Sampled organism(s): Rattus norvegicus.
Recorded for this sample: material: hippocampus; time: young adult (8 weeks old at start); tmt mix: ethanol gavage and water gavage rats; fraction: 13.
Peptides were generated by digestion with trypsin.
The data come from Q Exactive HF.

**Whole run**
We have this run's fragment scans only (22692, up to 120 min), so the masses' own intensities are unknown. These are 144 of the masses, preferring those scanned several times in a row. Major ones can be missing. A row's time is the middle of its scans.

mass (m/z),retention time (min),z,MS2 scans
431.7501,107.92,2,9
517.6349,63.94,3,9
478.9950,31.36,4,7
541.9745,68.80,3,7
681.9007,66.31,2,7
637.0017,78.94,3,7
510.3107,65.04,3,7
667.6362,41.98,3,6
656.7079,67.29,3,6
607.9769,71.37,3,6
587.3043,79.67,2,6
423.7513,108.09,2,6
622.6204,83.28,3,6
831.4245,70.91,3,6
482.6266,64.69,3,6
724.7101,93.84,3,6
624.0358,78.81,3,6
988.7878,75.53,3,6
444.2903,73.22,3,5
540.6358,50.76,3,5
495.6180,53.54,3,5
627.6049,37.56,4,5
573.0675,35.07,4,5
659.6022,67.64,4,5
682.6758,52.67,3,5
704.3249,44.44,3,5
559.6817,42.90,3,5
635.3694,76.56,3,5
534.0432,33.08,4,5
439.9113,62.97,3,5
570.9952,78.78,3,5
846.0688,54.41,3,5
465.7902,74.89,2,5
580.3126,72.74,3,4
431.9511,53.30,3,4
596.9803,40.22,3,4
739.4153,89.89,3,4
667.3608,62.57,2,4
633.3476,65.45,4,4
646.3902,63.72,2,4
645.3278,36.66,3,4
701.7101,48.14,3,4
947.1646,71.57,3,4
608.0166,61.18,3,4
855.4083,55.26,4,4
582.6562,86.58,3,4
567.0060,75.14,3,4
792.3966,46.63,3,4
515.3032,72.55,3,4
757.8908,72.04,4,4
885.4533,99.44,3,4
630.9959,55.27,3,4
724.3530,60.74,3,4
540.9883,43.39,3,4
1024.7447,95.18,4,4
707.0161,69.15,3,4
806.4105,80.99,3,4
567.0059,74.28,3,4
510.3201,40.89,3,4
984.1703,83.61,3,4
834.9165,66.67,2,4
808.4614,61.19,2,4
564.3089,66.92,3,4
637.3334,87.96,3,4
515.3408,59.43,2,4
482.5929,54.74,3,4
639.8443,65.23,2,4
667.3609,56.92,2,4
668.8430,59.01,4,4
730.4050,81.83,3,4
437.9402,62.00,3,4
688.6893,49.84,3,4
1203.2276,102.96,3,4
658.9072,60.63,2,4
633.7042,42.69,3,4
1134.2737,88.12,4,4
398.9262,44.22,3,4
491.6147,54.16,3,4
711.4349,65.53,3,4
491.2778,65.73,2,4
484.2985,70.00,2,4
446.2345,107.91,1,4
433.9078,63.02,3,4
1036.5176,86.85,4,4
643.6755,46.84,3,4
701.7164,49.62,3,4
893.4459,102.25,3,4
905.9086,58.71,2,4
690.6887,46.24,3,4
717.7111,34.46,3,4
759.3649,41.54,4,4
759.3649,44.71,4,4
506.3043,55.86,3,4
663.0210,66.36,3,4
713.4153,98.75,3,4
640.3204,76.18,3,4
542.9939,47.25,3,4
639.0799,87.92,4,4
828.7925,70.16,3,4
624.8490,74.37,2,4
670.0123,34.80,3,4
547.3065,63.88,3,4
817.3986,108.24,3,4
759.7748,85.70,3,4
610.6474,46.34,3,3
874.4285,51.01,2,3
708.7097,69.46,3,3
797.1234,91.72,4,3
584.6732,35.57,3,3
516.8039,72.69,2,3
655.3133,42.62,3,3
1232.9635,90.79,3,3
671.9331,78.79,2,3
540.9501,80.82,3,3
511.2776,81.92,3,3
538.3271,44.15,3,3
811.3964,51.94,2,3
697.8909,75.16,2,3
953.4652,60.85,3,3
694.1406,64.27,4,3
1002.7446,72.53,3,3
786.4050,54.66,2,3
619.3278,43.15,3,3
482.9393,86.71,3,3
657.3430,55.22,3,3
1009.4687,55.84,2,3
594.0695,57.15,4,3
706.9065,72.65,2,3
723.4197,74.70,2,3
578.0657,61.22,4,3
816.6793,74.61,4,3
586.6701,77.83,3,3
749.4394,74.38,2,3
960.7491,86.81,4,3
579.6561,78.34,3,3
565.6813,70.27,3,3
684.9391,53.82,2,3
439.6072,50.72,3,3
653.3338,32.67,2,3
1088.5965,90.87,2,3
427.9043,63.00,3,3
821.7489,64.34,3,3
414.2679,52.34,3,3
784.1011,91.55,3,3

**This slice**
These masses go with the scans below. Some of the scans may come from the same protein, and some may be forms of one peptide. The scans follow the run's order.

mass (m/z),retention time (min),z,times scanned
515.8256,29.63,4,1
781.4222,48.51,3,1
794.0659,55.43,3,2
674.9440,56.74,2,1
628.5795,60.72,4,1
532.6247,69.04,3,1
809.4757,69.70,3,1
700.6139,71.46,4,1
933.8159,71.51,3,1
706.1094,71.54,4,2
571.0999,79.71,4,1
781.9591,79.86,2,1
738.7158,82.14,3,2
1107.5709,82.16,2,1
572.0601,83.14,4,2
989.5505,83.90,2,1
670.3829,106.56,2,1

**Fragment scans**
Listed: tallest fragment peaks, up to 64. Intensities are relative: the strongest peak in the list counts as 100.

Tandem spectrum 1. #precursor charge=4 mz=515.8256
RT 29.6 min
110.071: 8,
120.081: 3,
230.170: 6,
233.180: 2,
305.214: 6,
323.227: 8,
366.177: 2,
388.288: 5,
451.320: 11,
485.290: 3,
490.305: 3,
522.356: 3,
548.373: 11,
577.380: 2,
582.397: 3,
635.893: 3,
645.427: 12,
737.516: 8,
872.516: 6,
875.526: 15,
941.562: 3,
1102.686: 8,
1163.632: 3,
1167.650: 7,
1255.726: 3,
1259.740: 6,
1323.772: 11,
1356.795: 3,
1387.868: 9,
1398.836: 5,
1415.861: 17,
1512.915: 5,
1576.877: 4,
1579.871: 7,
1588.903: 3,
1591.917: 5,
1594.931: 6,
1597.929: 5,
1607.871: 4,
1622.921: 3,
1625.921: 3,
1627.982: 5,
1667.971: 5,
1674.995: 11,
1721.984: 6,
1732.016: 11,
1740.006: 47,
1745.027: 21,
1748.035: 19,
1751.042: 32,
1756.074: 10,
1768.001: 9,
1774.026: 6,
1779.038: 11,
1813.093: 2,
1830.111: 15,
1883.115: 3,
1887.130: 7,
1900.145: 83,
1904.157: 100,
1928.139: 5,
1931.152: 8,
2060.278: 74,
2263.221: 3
Interpreted peaks: y1 +K[+304.2071] at 451.320, y2 +P at 548.373, y3 +P at 645.427, y9 at 1323.772, b1 +[+304.2071]-K[+304.2071] at 737.516, b7 at 1415.861, b8 +P at 1512.915, b4-NH3 at 1102.686, b6-NH3^2 at 635.893, b7-NH3 at 1398.836, a7 at 1387.868, precursor at 2060.278, intact tag at 305.214
Peptide: [+304.2071]-K[+304.2071]PERPAQPPK[+304.2071]
ID confidence: fairly high

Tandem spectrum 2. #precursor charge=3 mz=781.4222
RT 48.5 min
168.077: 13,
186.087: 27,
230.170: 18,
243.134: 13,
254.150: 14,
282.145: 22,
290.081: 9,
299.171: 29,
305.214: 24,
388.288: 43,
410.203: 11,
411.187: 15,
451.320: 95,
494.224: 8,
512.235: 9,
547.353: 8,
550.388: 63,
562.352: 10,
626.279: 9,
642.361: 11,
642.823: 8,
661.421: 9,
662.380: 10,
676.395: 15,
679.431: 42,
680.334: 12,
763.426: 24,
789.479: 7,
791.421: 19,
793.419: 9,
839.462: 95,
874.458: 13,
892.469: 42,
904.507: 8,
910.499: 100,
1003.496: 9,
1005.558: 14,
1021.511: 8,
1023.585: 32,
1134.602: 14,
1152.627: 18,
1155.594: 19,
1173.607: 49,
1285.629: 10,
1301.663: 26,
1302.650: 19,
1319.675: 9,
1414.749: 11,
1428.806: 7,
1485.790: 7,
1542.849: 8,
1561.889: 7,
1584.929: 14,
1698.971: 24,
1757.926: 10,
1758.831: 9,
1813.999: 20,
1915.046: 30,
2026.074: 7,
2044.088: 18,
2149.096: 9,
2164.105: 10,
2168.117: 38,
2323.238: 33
Interpreted peaks: y1 +K[+304.2071] at 451.320, y2 +V at 550.388, y3 +E at 679.431, y4 +C[+57.0215] at 839.462, y5 +A at 910.499, y6 +L at 1023.585, y7 +E at 1152.627, y8 +K[+304.2071] at 1584.929, y9 +N at 1698.971, y10 +D at 1813.999, y11 +T at 1915.046, y12 +E at 2044.088, b2 +QG at 186.087, b3 +L at 299.171, b9 at 1319.675, y3-H2O at 661.421, y12-H2O at 2026.074, b2-H2O at 168.077, b3-NH3 at 282.145, b4-H2O at 410.203, b4-NH3 at 411.187, b5-NH3 at 512.235, b6-H2O at 626.279, b8-NH3 at 1173.607, b9-H2O at 1301.663, b9-NH3 at 1302.650, b10-H2O at 1414.749, b11-H2O at 1485.790, int(LE) at 243.134, int(C[+57.0215]E) at 290.081, int(NK[+304.2071]) at 547.353, int(K[+304.2071]E) at 562.352, int(DNK[+304.2071]) at 662.380, int(NK[+304.2071]E) at 676.395, int(TDNK[+304.2071]) at 763.426, int(NK[+304.2071]EL) at 789.479, int(DNK[+304.2071]E) at 791.421, intact tag at 305.214
Peptide: QGLETDNK[+304.2071]ELAC[+57.0215]EVK[+304.2071]
ID confidence: high

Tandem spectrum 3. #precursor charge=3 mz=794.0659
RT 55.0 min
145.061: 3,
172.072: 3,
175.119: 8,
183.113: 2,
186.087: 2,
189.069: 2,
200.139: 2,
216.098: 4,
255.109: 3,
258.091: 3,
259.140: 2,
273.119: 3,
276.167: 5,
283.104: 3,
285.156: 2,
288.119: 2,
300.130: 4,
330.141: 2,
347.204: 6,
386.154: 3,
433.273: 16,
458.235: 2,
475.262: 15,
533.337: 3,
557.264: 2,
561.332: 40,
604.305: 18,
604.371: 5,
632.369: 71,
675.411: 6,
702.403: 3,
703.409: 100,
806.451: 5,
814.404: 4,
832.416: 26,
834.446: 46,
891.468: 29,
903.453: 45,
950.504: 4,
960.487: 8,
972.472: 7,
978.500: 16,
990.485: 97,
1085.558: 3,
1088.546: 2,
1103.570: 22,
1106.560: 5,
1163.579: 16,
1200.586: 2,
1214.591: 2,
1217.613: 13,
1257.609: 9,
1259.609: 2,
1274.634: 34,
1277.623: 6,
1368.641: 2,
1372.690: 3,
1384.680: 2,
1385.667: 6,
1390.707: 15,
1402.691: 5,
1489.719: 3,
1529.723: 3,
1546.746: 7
Interpreted peaks: y1 +R at 175.119, y2 +T at 276.167, y3 +A at 347.204, y4 +Q at 475.262, y5 +E at 604.305, y7 +EV at 832.416, y8 +A at 903.453, y9 +S at 990.485, y10 +L at 1103.570, y11 +N at 1217.613, y12 +G at 1274.634, y13 +Q at 1402.691, y14 +S at 1489.719, y15 +G at 1546.746, b1 +[+304.2071]-Q at 433.273, b2 +Q at 561.332, b3 +A at 632.369, b4 +A at 703.409, b5 +M at 834.446, b6 +G at 891.468, b7 +S at 978.500, b8 +Q at 1106.560, b9 +G at 1163.579, b10 +N at 1277.623, b11 +L at 1390.707, y2-NH3 at 259.140, y4-NH3 at 458.235, y7-H2O at 814.404, y9-H2O at 972.472, y10-H2O at 1085.558, y11-NH3 at 1200.586, y12-NH3 at 1257.609, y13-H2O at 1384.680, y13-NH3 at 1385.667, y15-NH3 at 1529.723, b7-H2O at 960.487, b8-H2O at 1088.546, b10-H2O at 1259.609, b11-H2O at 1372.690, a2 at 533.337, a3 at 604.371, a4 at 675.411, a5 at 806.451, a7 at 950.504, int(GS) at 145.061, int(GN) at 172.072, int(QG) at 186.087, int(MG) at 189.069, int(SQ) at 216.098, int(GSQ-H2O) at 255.109, int(GSQ) at 273.119, int(GNL) at 285.156, int(SAE) at 288.119, int(QGN) at 300.130, int(GSQG) at 330.141
Peptide: [+304.2071]-QQAAMGSQGNLSAEVEQATR
ID confidence: high

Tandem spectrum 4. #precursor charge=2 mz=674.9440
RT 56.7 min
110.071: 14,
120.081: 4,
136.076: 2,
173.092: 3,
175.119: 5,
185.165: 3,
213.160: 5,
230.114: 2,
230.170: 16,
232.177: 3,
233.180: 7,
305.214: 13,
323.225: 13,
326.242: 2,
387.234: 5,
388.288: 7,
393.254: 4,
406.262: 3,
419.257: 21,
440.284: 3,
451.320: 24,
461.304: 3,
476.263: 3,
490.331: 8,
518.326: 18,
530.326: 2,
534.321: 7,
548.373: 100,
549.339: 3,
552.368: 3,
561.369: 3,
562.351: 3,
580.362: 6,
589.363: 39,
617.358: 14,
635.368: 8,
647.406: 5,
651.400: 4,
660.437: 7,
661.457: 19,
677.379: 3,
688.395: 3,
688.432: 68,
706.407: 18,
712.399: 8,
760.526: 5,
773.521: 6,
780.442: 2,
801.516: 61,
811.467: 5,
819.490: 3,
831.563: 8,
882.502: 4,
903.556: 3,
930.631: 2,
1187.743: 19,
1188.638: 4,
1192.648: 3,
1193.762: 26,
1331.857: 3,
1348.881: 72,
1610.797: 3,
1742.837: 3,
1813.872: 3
Interpreted peaks: y1 +K[+304.2071] at 451.320, y2 +P at 548.373, y3 +I at 661.457, y4 +V at 760.526, y5 +A at 831.563, y6 +V at 930.631, b1 +[+304.2071]-N at 419.257, b2 +V at 518.326, b3 +A at 589.363, b4 +V at 688.432, b5 +I at 801.516, a2 at 490.331, a3 at 561.369, a4 at 660.437, a5 at 773.521, precursor at 1348.881, int(VI-CO) at 185.165, int(VI) at 213.160, intact tag at 305.214
Peptide: [+304.2071]-NVAVIPK[+304.2071]
ID confidence: high

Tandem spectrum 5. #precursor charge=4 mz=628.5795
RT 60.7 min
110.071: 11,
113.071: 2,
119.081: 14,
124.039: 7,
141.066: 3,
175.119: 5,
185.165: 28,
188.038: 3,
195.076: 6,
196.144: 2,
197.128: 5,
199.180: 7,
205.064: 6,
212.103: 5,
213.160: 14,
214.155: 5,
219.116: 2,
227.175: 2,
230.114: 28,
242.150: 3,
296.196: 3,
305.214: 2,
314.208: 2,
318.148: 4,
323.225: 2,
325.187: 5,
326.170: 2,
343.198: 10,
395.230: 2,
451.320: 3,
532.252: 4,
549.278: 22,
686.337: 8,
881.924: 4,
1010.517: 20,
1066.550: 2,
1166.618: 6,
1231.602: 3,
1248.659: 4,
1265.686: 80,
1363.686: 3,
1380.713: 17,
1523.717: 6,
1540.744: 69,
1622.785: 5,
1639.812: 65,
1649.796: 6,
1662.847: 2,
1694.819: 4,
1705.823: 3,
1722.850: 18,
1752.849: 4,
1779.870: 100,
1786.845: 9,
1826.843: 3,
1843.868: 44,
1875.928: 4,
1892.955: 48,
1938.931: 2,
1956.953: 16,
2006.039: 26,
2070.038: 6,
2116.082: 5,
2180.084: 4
Interpreted peaks: y1 +R at 175.119, y4 +PNY at 549.278, y5 +H at 686.337, y8 +PQV at 1010.517, y9 +R at 1166.618, y10 +V at 1265.686, y11 +D at 1380.713, y12 +C[+57.0215] at 1540.744, y13 +V at 1639.812, y14 +M[+15.9949] at 1786.845, y15 +G at 1843.868, y16 +L at 1956.953, y17 +L at 2070.038, b2 +VL at 213.160, b3 +T at 314.208, y4-NH3 at 532.252, y10-NH3 at 1248.659, y11-NH3 at 1363.686, y12-NH3 at 1523.717, y13-NH3 at 1622.785, y14-CH4SO at 1722.850, y15-CH4SO at 1779.870, y15-NH3 at 1826.843, y16-CH4SO at 1892.955, y16-H2O at 1938.931, y17-CH4SO at 2006.039, y18-H2O at 2180.084, b3-H2O at 296.196, a2 at 185.165, int(LL-CO) at 199.180, int(GM[+15.9949]) at 205.064, int(PN) at 212.103, int(QL-CO) at 214.155, int(LL) at 227.175, int(TQ) at 230.114, int(QL) at 242.150, int(LGM[+15.9949]) at 318.148, int(PQV) at 325.187, int(LTQ) at 343.198, immonium H at 110.071
Peptide: VLTQLLGM[+15.9949]VC[+57.0215]DVRPQVHPNYR
ID confidence: high

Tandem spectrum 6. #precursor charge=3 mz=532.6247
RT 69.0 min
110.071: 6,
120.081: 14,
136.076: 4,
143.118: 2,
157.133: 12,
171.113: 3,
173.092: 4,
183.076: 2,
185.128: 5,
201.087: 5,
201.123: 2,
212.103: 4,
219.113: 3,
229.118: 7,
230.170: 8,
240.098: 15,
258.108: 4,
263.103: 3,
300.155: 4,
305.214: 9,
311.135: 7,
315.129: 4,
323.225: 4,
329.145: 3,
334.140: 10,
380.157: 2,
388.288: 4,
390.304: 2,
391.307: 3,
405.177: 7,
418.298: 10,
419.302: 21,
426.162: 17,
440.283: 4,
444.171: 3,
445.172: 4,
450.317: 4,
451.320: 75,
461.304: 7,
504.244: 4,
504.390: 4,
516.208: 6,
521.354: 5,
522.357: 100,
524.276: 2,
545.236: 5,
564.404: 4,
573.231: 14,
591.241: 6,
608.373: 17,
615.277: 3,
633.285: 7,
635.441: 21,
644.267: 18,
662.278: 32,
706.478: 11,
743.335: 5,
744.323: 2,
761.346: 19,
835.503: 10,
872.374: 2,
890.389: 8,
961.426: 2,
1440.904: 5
Interpreted peaks: y1 +K[+304.2071] at 451.320, y2 +A at 522.357, y3 +L at 635.441, y4 +A at 706.478, b2 +EQ at 258.108, b3 +A at 329.145, b4 +D at 444.171, b5 +F at 591.241, b6 +A at 662.278, b7 +V at 761.346, b8 +E at 890.389, b9 +A at 961.426, b2-H2O at 240.098, b3-H2O at 311.135, b4-H2O at 426.162, b5-H2O at 573.231, b6-H2O at 644.267, b7-H2O at 743.335, b7-NH3 at 744.323, b8-H2O at 872.374, int(AV-CO) at 143.118, int(AL-CO) at 157.133, int(AV) at 171.113, int(EA-CO) at 173.092, int(EA-H2O) at 183.076, int(AL) at 185.128, int(EA) at 201.087, int(VE-CO) at 201.123, int(FA) at 219.113, int(VE) at 229.118, int(DF) at 263.103, int(AVE) at 300.155, int(QAD) at 315.129, int(ADF) at 334.140, int(ADFA) at 405.177, immonium F at 120.081, intact tag at 305.214
Peptide: EQADFAVEALAK[+304.2071]
ID confidence: high

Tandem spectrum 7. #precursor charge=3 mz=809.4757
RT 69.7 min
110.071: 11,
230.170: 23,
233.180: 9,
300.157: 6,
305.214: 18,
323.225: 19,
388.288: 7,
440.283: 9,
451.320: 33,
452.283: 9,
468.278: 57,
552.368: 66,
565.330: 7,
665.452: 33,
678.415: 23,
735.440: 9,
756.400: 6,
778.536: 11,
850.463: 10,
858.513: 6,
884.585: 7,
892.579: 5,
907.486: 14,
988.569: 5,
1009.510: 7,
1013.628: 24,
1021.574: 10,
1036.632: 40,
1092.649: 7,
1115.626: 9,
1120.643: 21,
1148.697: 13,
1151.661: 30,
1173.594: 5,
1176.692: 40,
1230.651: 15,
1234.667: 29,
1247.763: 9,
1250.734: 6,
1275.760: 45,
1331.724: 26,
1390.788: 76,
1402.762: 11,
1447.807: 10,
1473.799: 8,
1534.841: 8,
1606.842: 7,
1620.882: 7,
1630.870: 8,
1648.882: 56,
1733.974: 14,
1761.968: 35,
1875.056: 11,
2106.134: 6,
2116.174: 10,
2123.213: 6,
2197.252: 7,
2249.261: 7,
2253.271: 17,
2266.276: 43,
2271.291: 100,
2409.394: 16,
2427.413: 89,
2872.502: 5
Interpreted peaks: y1 +K[+304.2071] at 451.320, y2 +T at 552.368, y3 +I at 665.452, y4 +L at 778.536, y5 +N at 892.579, y7 +GS at 1036.632, y8 +N[+0.9840] at 1151.661, y9 +V at 1250.734, b1 +[+304.2071]-F at 452.283, b2 +K[+304.2071] at 884.585, b3 +E at 1013.628, b4 +Y at 1176.692, b5 +V at 1275.760, b6 +N[+0.9840] at 1390.788, b7 +G at 1447.807, b8 +S at 1534.841, b9 +N at 1648.882, b10 +L at 1761.968, b11 +I at 1875.056, b9-H2O at 1630.870, a4 at 1148.697, a5 at 1247.763, a9 at 1620.882, a10 at 1733.974, intact tag at 305.214
Peptide: [+304.2071]-FK[+304.2071]EYVN[+0.9840]GSNLITK[+304.2071]
ID confidence: high

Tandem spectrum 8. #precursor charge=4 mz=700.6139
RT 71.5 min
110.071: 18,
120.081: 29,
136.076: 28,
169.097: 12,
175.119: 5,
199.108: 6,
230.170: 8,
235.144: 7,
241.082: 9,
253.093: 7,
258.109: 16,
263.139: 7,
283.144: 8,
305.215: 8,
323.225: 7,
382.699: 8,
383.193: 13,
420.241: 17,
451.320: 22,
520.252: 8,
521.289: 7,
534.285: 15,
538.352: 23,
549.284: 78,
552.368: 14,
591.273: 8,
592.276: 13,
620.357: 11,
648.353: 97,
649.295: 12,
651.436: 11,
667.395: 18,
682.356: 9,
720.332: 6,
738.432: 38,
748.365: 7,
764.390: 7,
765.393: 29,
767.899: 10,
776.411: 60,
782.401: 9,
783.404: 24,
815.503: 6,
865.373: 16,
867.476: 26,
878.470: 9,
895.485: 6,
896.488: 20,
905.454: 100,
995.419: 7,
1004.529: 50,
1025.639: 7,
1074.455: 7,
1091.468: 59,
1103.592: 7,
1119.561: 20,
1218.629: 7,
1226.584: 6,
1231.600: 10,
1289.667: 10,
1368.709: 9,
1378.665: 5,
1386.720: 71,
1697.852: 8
Interpreted peaks: y1 +K[+304.2071] at 451.320, y2 +S at 538.352, y3 +E at 667.395, y4 +A at 738.432, y5 +E at 867.476, y7 +DH at 1119.561, y8 +V at 1218.629, y9 +A at 1289.667, y10 +P at 1386.720, b1 +[+304.2071]-D at 420.241, b2 +E at 549.284, b3 +V at 648.353, b4 +Q at 776.411, b5 +E at 905.454, b6 +V at 1004.529, b7 +V at 1103.592, y10-H2O at 1368.709, a2 at 521.289, a3 at 620.357, int(PA) at 169.097, int(VY-CO) at 235.144, int(DH) at 253.093, int(QE) at 258.109, int(VY) at 263.139, int(PAVD) at 383.193, int(PAVDH) at 520.252, int(PAVDHE) at 649.295, immonium H at 110.071, immonium F at 120.081, immonium Y at 136.076, intact tag at 305.215
Peptide: [+304.2071]-DEVQEVVYFPAVDHEAESK[+304.2071]
ID confidence: high

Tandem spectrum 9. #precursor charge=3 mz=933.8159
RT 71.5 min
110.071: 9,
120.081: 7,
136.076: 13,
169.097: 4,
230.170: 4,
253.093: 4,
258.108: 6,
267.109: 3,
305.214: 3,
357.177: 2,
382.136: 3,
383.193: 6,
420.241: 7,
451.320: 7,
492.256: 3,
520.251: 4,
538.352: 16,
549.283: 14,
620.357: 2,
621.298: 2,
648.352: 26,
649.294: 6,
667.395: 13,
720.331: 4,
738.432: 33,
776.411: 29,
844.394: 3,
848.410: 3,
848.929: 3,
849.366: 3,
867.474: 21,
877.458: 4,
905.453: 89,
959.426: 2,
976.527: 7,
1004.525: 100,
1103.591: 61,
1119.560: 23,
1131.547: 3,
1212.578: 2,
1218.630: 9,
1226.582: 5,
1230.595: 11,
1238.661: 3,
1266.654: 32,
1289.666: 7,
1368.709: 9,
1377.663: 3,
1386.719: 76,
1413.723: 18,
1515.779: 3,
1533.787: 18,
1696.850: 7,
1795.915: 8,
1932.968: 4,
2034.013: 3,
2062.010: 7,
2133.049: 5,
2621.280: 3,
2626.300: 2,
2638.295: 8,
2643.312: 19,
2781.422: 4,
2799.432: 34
Same neutral mass as scan 8, at another charge and at about the same time. Shared peaks include that scan's y2, y3, y4, y5, y7, y8, y9 and y10.
Interpreted peaks: y1 +K[+304.2071] at 451.320, y2 +S at 538.352, y3 +E at 667.395, y4 +A at 738.432, y5 +E at 867.474, y7 +DH at 1119.560, y8 +V at 1218.630, y9 +A at 1289.666, y10 +P at 1386.719, y11 +F at 1533.787, y12 +Y at 1696.850, y12^2 at 848.929, b1 +[+304.2071]-D at 420.241, b2 +E at 549.283, b3 +V at 648.352, b4 +Q at 776.411, b5 +E at 905.453, b6 +V at 1004.525, b7 +V at 1103.591, b8 +Y at 1266.654, b9 +F at 1413.723, b13 at 1795.915, b14 +H at 1932.968, b15 +E at 2062.010, b16 +A at 2133.049, b17^2 +E at 1131.547, y10-H2O at 1368.709, y11-H2O at 1515.779, a3 at 620.357, a5 at 877.458, a6 at 976.527, a8 at 1238.661, a15 at 2034.013, precursor at 2799.432, int(PA) at 169.097, int(DH) at 253.093, int(QE) at 258.108, int(HE) at 267.109, int(EVQ) at 357.177, int(DHE) at 382.136, int(PAVD) at 383.193, int(PAVDH) at 520.251, int(PAVDHE) at 649.294, immonium H at 110.071, immonium F at 120.081, immonium Y at 136.076, intact tag at 305.214
Peptide: [+304.2071]-DEVQEVVYFPAVDHEAESK[+304.2071]
ID confidence: high

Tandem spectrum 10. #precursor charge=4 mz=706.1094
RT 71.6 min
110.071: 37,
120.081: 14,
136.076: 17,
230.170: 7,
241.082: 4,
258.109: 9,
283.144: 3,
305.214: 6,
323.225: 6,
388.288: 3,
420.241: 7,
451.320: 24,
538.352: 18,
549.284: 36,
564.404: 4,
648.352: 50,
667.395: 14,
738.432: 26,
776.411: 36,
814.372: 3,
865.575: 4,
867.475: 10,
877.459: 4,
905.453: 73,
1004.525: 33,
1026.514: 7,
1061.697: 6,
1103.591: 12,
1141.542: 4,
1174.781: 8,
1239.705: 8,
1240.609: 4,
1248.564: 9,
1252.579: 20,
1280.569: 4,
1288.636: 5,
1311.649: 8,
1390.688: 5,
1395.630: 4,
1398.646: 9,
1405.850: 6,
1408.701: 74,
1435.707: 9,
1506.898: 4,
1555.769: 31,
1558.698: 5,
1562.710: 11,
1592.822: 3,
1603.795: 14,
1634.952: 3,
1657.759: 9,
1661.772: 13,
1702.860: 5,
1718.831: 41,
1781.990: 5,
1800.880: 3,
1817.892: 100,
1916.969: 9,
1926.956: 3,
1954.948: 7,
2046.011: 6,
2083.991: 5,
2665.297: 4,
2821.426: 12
Against scan 8, the neutral mass is about 21.98 Da heavier. Recurring here: that scan's b5, b6, b7, y1, y2, y3, y4 and y5. Moved by the same mass: that scan's y7 to 1141.542, y8 to 1240.609, y9 to 1311.649, y10 to 1408.701.
Interpreted peaks: y1 +K[+304.2071] at 451.320, y2 +S at 538.352, y3 +E at 667.395, y4 +A at 738.432, y5 +E at 867.475, y7 +D[+21.9819]H at 1141.542, y8 +V at 1240.609, y9 +A at 1311.649, y10 +P at 1408.701, y11 +F at 1555.769, y12 +Y at 1718.831, y14 +VV at 1916.969, y15 +E at 2046.011, b1 +[+304.2071]-D at 420.241, b2 +E at 549.284, b3 +V at 648.352, b4 +Q at 776.411, b5 +E at 905.453, b6 +V at 1004.525, b7 +V at 1103.591, b13 at 1817.892, b14 +H at 1954.948, b15 +E at 2083.991, y10-H2O at 1390.688, a5 at 877.459, a14 at 1926.956, precursor at 2821.426, int(QE) at 258.109, immonium H at 110.071, immonium F at 120.081, immonium Y at 136.076, intact tag at 305.214
Peptide: [+304.2071]-DEVQEVVYFPAVDHEAESK[+304.2071] and a sodium ion in place of a proton (+21.982 Da), position not fixed by the fragments
ID confidence: fairly high

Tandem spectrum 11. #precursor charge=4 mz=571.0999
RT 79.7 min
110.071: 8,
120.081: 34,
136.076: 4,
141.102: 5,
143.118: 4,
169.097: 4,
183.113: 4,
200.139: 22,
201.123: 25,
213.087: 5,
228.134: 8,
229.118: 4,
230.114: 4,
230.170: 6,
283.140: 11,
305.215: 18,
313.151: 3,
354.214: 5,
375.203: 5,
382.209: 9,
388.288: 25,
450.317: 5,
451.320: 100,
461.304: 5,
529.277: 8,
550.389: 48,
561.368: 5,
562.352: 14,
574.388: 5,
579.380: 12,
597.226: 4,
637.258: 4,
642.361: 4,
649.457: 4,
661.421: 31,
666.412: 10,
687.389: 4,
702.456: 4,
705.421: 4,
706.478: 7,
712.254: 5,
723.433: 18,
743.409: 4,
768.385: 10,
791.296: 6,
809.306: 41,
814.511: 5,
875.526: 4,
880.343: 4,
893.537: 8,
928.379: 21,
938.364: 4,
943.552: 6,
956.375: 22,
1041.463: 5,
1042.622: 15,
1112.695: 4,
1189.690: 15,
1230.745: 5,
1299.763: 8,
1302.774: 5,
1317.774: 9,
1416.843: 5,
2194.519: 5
Interpreted peaks: y1 +K[+304.2071] at 451.320, y2 +V at 550.389, y3 +V at 649.457, y4 +G at 706.478, b2 +DI at 229.118, b3 +K[+304.2071] at 661.421, b6 +PAN at 943.552, b7 +V at 1042.622, b8 +F at 1189.690, b9 +I at 1302.774, a2 at 201.123, int(PA-CO) at 141.102, int(PA) at 169.097, int(ATG) at 230.114, int(PAN) at 283.140, int(PANV) at 382.209, int(PANVF) at 529.277, int(PANVFI) at 642.361, immonium F at 120.081, intact tag at 305.215
Peptide: DIK[+304.2071]PANVFITATGVVK[+304.2071]
ID confidence: high

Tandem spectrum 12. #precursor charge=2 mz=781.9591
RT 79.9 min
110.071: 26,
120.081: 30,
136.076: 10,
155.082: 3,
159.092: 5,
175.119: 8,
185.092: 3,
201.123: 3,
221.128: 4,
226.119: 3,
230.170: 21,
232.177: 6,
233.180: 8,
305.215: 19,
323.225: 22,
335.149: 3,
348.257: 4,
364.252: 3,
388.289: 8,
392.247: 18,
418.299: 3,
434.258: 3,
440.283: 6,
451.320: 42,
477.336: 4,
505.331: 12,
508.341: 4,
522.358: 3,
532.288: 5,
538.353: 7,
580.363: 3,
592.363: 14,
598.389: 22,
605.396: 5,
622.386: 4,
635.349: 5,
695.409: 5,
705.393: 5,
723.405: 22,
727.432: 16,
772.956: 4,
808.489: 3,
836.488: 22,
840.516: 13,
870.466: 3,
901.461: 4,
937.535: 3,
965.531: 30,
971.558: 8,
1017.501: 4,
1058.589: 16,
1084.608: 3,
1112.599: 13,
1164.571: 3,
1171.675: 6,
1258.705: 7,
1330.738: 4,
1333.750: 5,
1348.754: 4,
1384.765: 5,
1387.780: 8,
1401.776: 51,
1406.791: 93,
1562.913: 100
Interpreted peaks: y1 +K[+304.2071] at 451.320, y2 +F at 598.389, y3 +E at 727.432, y4 +L at 840.516, y5 +M at 971.558, y6 +S at 1058.589, y7 +I at 1171.675, b1 +[+304.2071]-S at 392.247, b2 +I at 505.331, b3 +S at 592.363, b4 +M at 723.405, b5 +L at 836.488, b6 +E at 965.531, b7 +F at 1112.599, b4-H2O at 705.393, a1 at 364.252, a2 at 477.336, a4 at 695.409, a5 at 808.489, a6 at 937.535, a7 at 1084.608, precursor-H2O^2 at 772.956, precursor at 1562.913, immonium F at 120.081, intact tag at 305.215
Peptide: [+304.2071]-SISMLEFK[+304.2071]
ID confidence: high

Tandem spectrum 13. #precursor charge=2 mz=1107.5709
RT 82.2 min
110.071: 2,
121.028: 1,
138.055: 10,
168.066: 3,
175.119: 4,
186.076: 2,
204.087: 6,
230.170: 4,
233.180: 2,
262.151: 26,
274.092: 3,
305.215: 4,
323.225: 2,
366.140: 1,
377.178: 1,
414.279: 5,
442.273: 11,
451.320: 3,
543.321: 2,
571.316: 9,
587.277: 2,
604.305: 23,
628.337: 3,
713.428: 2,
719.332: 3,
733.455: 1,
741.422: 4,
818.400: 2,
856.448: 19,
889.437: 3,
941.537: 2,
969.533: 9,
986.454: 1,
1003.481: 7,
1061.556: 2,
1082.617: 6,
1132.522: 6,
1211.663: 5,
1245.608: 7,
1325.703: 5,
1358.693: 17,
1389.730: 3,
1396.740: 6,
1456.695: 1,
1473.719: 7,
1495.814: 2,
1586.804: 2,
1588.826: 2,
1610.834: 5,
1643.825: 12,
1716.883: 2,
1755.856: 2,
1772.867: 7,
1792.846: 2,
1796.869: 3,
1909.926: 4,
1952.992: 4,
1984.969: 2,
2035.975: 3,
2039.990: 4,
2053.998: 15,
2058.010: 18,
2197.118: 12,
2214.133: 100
Interpreted peaks: y1 +R at 175.119, y2 +S at 262.151, y3 +D at 377.178, y5 +NL at 604.305, y6 +D at 719.332, y7 +V at 818.400, y8 +A at 889.437, y9 +N at 1003.481, y10 +E at 1132.522, y11 +I at 1245.608, y12 +I at 1358.693, y13 +D at 1473.719, y14 +L at 1586.804, y15 +G at 1643.825, y16 +E at 1772.867, b1 +[+304.2071]-H at 442.273, b2 +E at 571.316, b3 +G at 628.337, b4 +L at 741.422, b5 +D at 856.448, b6 +I at 969.533, b7 +I at 1082.617, b8 +E at 1211.663, b9 +N at 1325.703, b10 +A at 1396.740, b11 +V at 1495.814, b12 +D at 1610.834, b15 +NLD at 1952.992, y5-NH3 at 587.277, y9-NH3 at 986.454, y13-NH3 at 1456.695, a1 at 414.279, a2 at 543.321, a4 at 713.428, a6 at 941.537, precursor at 2214.133, immonium H at 110.071, intact tag at 305.215
Peptide: [+304.2071]-HEGLDIIENAVDNLDSR
ID confidence: high

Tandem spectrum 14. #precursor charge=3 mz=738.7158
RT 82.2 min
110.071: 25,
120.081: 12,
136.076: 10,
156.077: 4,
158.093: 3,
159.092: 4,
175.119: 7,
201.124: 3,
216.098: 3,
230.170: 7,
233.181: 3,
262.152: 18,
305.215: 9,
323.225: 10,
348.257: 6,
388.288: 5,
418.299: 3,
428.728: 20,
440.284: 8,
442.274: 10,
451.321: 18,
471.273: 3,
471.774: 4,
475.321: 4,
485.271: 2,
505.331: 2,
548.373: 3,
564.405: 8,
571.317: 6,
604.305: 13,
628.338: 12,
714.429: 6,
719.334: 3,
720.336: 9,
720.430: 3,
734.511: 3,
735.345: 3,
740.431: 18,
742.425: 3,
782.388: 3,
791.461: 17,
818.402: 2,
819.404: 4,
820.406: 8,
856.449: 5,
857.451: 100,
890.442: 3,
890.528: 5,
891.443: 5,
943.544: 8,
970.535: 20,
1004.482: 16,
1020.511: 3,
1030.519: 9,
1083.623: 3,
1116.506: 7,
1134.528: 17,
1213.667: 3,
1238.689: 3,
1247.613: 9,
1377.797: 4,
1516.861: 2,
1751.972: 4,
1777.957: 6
The same neutral mass as scan 13, at another charge and at about the same time. The peaks in common include that scan's b2, b3, b5, y1, y2, y5, y6 and y7.
Interpreted peaks: y1 +R at 175.119, y2 +S at 262.152, y5 +NLD at 604.305, y6 +D at 719.334, y7 +V at 818.402, b1 +[+304.2071]-H at 442.274, b2 +E at 571.317, b3 +G at 628.338, b5 +LD at 856.449, b5^2 at 428.728, b6^2 +I at 485.271, b16^2 at 1020.511, y1-NH3 at 158.093, immonium H at 110.071, intact tag at 305.215
Peptide: [+304.2071]-HEGLDIIENAVDNLDSR
ID confidence: high

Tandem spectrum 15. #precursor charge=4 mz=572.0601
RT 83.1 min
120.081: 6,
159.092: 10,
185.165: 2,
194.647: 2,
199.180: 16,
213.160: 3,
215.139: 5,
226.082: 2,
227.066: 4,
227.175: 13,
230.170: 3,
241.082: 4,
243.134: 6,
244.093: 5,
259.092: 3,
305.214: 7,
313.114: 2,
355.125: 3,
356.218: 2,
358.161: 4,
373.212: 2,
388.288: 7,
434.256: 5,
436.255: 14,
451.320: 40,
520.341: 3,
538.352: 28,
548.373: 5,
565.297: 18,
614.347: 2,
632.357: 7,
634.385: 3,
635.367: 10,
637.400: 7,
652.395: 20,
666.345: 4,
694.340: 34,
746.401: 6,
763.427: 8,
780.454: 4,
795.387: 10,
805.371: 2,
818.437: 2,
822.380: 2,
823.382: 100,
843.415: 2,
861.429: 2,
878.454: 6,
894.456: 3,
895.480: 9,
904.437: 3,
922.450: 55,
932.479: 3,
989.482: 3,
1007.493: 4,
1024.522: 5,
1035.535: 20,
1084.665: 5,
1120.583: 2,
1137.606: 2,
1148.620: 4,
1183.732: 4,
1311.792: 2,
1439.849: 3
Interpreted peaks: y1 +K[+304.2071] at 451.320, y2 +S at 538.352, y3 +N at 652.395, y4 +Q at 780.454, y5 +D at 895.480, y6 +E at 1024.522, y7 +L at 1137.606, b1 +[+304.2071]-M at 436.255, b2 +E at 565.297, b3 +E at 694.340, b4 +E at 823.382, b5 +V at 922.450, b6 +L at 1035.535, b7 +L at 1148.620, y2-H2O at 520.341, y3-H2O at 634.385, y3-NH3 at 635.367, y4-NH3 at 763.427, y5-NH3 at 878.454, y6-NH3 at 1007.493, y7-NH3 at 1120.583, b4-H2O at 805.371, b5-H2O at 904.437, a3 at 666.345, a4 at 795.387, a5 at 894.456, int(VL-CO) at 185.165, int(LL-CO) at 199.180, int(VL) at 213.160, int(LE-CO) at 215.139, int(LL) at 227.175, int(EE-H2O) at 241.082, int(LE) at 243.134, int(DQ) at 244.093, int(EE) at 259.092, int(LLE) at 356.218, int(EEV) at 358.161, intact tag at 305.214
Peptide: [+304.2071]-MEEEVLLLEDQNSK[+304.2071]
ID confidence: high

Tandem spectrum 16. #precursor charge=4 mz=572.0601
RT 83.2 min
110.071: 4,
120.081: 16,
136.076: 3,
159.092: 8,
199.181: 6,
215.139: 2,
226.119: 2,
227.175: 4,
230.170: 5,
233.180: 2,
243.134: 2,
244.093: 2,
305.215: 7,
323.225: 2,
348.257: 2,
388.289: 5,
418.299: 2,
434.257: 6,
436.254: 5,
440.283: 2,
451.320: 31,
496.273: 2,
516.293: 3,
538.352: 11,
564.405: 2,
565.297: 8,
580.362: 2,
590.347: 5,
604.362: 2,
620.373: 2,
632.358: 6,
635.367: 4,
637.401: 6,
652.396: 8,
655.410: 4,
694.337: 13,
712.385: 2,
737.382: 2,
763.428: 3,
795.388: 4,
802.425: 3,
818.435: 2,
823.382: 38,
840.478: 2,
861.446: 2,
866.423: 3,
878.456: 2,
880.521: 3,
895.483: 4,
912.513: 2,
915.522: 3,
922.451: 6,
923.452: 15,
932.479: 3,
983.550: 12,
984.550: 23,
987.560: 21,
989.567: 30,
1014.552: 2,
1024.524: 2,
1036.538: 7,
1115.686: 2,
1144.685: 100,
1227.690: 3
Same precursor as scan 15 and at about the same time. Shared peaks include scan 15's b3, b4, b5, y1, y2, y3, y5 and y6.
Interpreted peaks: y1 +K[+304.2071] at 451.320, y2 +S at 538.352, y3 +N at 652.396, y5 +DQ at 895.483, y6 +E at 1024.524, b1 +[+304.2071]-M at 436.254, b2 +E at 565.297, b3 +E at 694.337, b4 +E at 823.382, b5 +V at 922.451, y3-NH3 at 635.367, y4-NH3 at 763.428, y5-NH3 at 878.456, a4 at 795.388, intact tag at 305.215
Peptide: [+304.2071]-MEEEVLLLEDQNSK[+304.2071]
ID confidence: high

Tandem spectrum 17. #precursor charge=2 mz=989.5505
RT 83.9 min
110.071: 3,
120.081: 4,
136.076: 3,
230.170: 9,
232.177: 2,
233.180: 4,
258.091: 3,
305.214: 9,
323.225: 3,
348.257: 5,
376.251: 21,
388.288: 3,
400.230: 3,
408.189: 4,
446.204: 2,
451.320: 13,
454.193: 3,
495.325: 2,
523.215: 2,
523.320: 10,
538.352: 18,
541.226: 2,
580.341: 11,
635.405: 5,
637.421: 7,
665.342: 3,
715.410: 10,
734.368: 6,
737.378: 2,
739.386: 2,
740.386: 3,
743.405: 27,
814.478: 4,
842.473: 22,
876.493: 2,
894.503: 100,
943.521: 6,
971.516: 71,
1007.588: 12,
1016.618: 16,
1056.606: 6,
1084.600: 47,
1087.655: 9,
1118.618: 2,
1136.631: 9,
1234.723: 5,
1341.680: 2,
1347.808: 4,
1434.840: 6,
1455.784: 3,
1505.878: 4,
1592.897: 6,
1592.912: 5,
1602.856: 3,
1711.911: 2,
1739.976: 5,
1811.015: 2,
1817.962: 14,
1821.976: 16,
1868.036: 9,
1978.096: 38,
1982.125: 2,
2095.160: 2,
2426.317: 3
Interpreted peaks: y1 +K[+304.2071] at 451.320, y2 +S at 538.352, y3 +V at 637.421, y5 +PC[+57.0215] at 894.503, y6 +I at 1007.588, y7 +E at 1136.631, y10 +GYV at 1455.784, y11 +F at 1602.856, b1 +[+304.2071]-A at 376.251, b2 +F at 523.320, b3 +G at 580.341, b4 +Y at 743.405, b5 +V at 842.473, b6 +E at 971.516, b7 +I at 1084.600, b9 +PC[+57.0215] at 1341.680, y5-H2O at 876.493, y7-H2O at 1118.618, a1 at 348.257, a2 at 495.325, a4 at 715.410, a5 at 814.478, a6 at 943.521, a7 at 1056.606, precursor at 1978.096, int(PC[+57.0215]) at 258.091, immonium F at 120.081, immonium Y at 136.076, intact tag at 305.214
Peptide: [+304.2071]-AFGYVEIPC[+57.0215]VSK[+304.2071]
ID confidence: high

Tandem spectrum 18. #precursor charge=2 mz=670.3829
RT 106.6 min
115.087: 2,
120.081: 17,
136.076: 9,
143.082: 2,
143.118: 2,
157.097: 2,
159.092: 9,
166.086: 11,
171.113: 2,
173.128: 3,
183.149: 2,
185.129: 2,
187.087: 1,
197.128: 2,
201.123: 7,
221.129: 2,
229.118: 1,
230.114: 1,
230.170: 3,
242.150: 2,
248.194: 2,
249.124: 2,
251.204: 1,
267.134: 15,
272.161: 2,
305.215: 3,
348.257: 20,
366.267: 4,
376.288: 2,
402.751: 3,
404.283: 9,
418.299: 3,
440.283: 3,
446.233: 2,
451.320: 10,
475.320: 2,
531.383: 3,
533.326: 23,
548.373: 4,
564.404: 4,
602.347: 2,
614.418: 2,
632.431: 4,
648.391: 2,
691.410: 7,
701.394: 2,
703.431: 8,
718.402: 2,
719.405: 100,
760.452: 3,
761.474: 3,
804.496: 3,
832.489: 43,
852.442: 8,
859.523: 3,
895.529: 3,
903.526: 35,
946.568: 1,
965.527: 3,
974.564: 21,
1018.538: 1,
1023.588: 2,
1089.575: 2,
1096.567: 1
Interpreted peaks: y1 +F at 166.086, y2 +T at 267.134, b1 +[+304.2071]-V at 404.283, b2 +E at 533.326, b3 +W at 719.405, b4 +I at 832.489, b5 +A at 903.526, b6 +A at 974.564, y2-H2O at 249.124, b3-H2O at 701.394, a1 at 376.288, a3 at 691.410, a4 at 804.496, a6 at 946.568, int(AA-CO) at 115.087, int(AA) at 143.082, int(AV-CO) at 143.118, int(AV) at 171.113, int(VT-CO) at 173.128, int(IA) at 185.129, int(VT) at 201.123, int(AAV) at 242.150, int(AVT) at 272.161, immonium F at 120.081, immonium W at 159.092, intact tag at 305.215
Peptide: [+304.2071]-VEWIAAVTF
ID confidence: high

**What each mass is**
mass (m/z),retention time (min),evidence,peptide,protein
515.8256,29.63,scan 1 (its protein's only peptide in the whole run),[+304.2071]-K[+304.2071]PERPAQPPK[+304.2071],Rfx5 (rests on one peptide)
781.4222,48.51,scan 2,QGLETDNK[+304.2071]ELAC[+57.0215]EVK[+304.2071],Myh10
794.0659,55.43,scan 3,[+304.2071]-QQAAMGSQGNLSAEVEQATR,Atp6v1g2
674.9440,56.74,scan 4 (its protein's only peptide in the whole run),[+304.2071]-NVAVIPK[+304.2071],Akr1b7 (rests on one peptide)
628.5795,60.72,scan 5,VLTQLLGM[+15.9949]VC[+57.0215]DVRPQVHPNYR,Atp6v1g2
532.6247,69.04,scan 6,EQADFAVEALAK[+304.2071],Myh10
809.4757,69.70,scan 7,[+304.2071]-FK[+304.2071]EYVN[+0.9840]GSNLITK[+304.2071],Srgap3
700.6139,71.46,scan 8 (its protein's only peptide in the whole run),[+304.2071]-DEVQEVVYFPAVDHEAESK[+304.2071],Scrn1 (rests on one peptide)
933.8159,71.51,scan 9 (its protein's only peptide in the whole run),[+304.2071]-DEVQEVVYFPAVDHEAESK[+304.2071],Scrn1 (rests on one peptide)
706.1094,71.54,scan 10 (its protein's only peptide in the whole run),[+304.2071]-DEVQEVVYFPAVDHEAESK[+304.2071] with a sodium ion in place of a proton (+21.982 Da) (unlocalised),Scrn1 (rests on one peptide)
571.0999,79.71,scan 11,DIK[+304.2071]PANVFITATGVVK[+304.2071],Nek7
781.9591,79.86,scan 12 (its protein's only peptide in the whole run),[+304.2071]-SISMLEFK[+304.2071],Il1rap (rests on one peptide)
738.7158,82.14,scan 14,[+304.2071]-HEGLDIIENAVDNLDSR,Srgap3
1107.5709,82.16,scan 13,[+304.2071]-HEGLDIIENAVDNLDSR,Srgap3
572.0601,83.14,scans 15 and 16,[+304.2071]-MEEEVLLLEDQNSK[+304.2071],Myh10
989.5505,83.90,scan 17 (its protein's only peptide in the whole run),[+304.2071]-AFGYVEIPC[+57.0215]VSK[+304.2071],Ppcdc (rests on one peptide)
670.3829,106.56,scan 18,[+304.2071]-VEWIAAVTF,Cisd1

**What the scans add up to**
- Scans 2, 6, 15 and 16: 3 peptides of Myosin-10 (Myh10, Q9JLT0). These scans cover residues 415-426, 983-996 and 1227-1241 of its 1976 residues.
- Scans 3 and 5: 2 peptides of V-type proton ATPase subunit G (Atp6v1g2, F7EMR7). These scans cover residues 59-78 and 95-115 of its 118 residues.
- Scans 7, 13 and 14: 2 peptides of SLIT-ROBO Rho GTPase-activating protein 3 (Srgap3, F1M5M9). These scans cover residues 296-312 and 443-455 of its 1099 residues.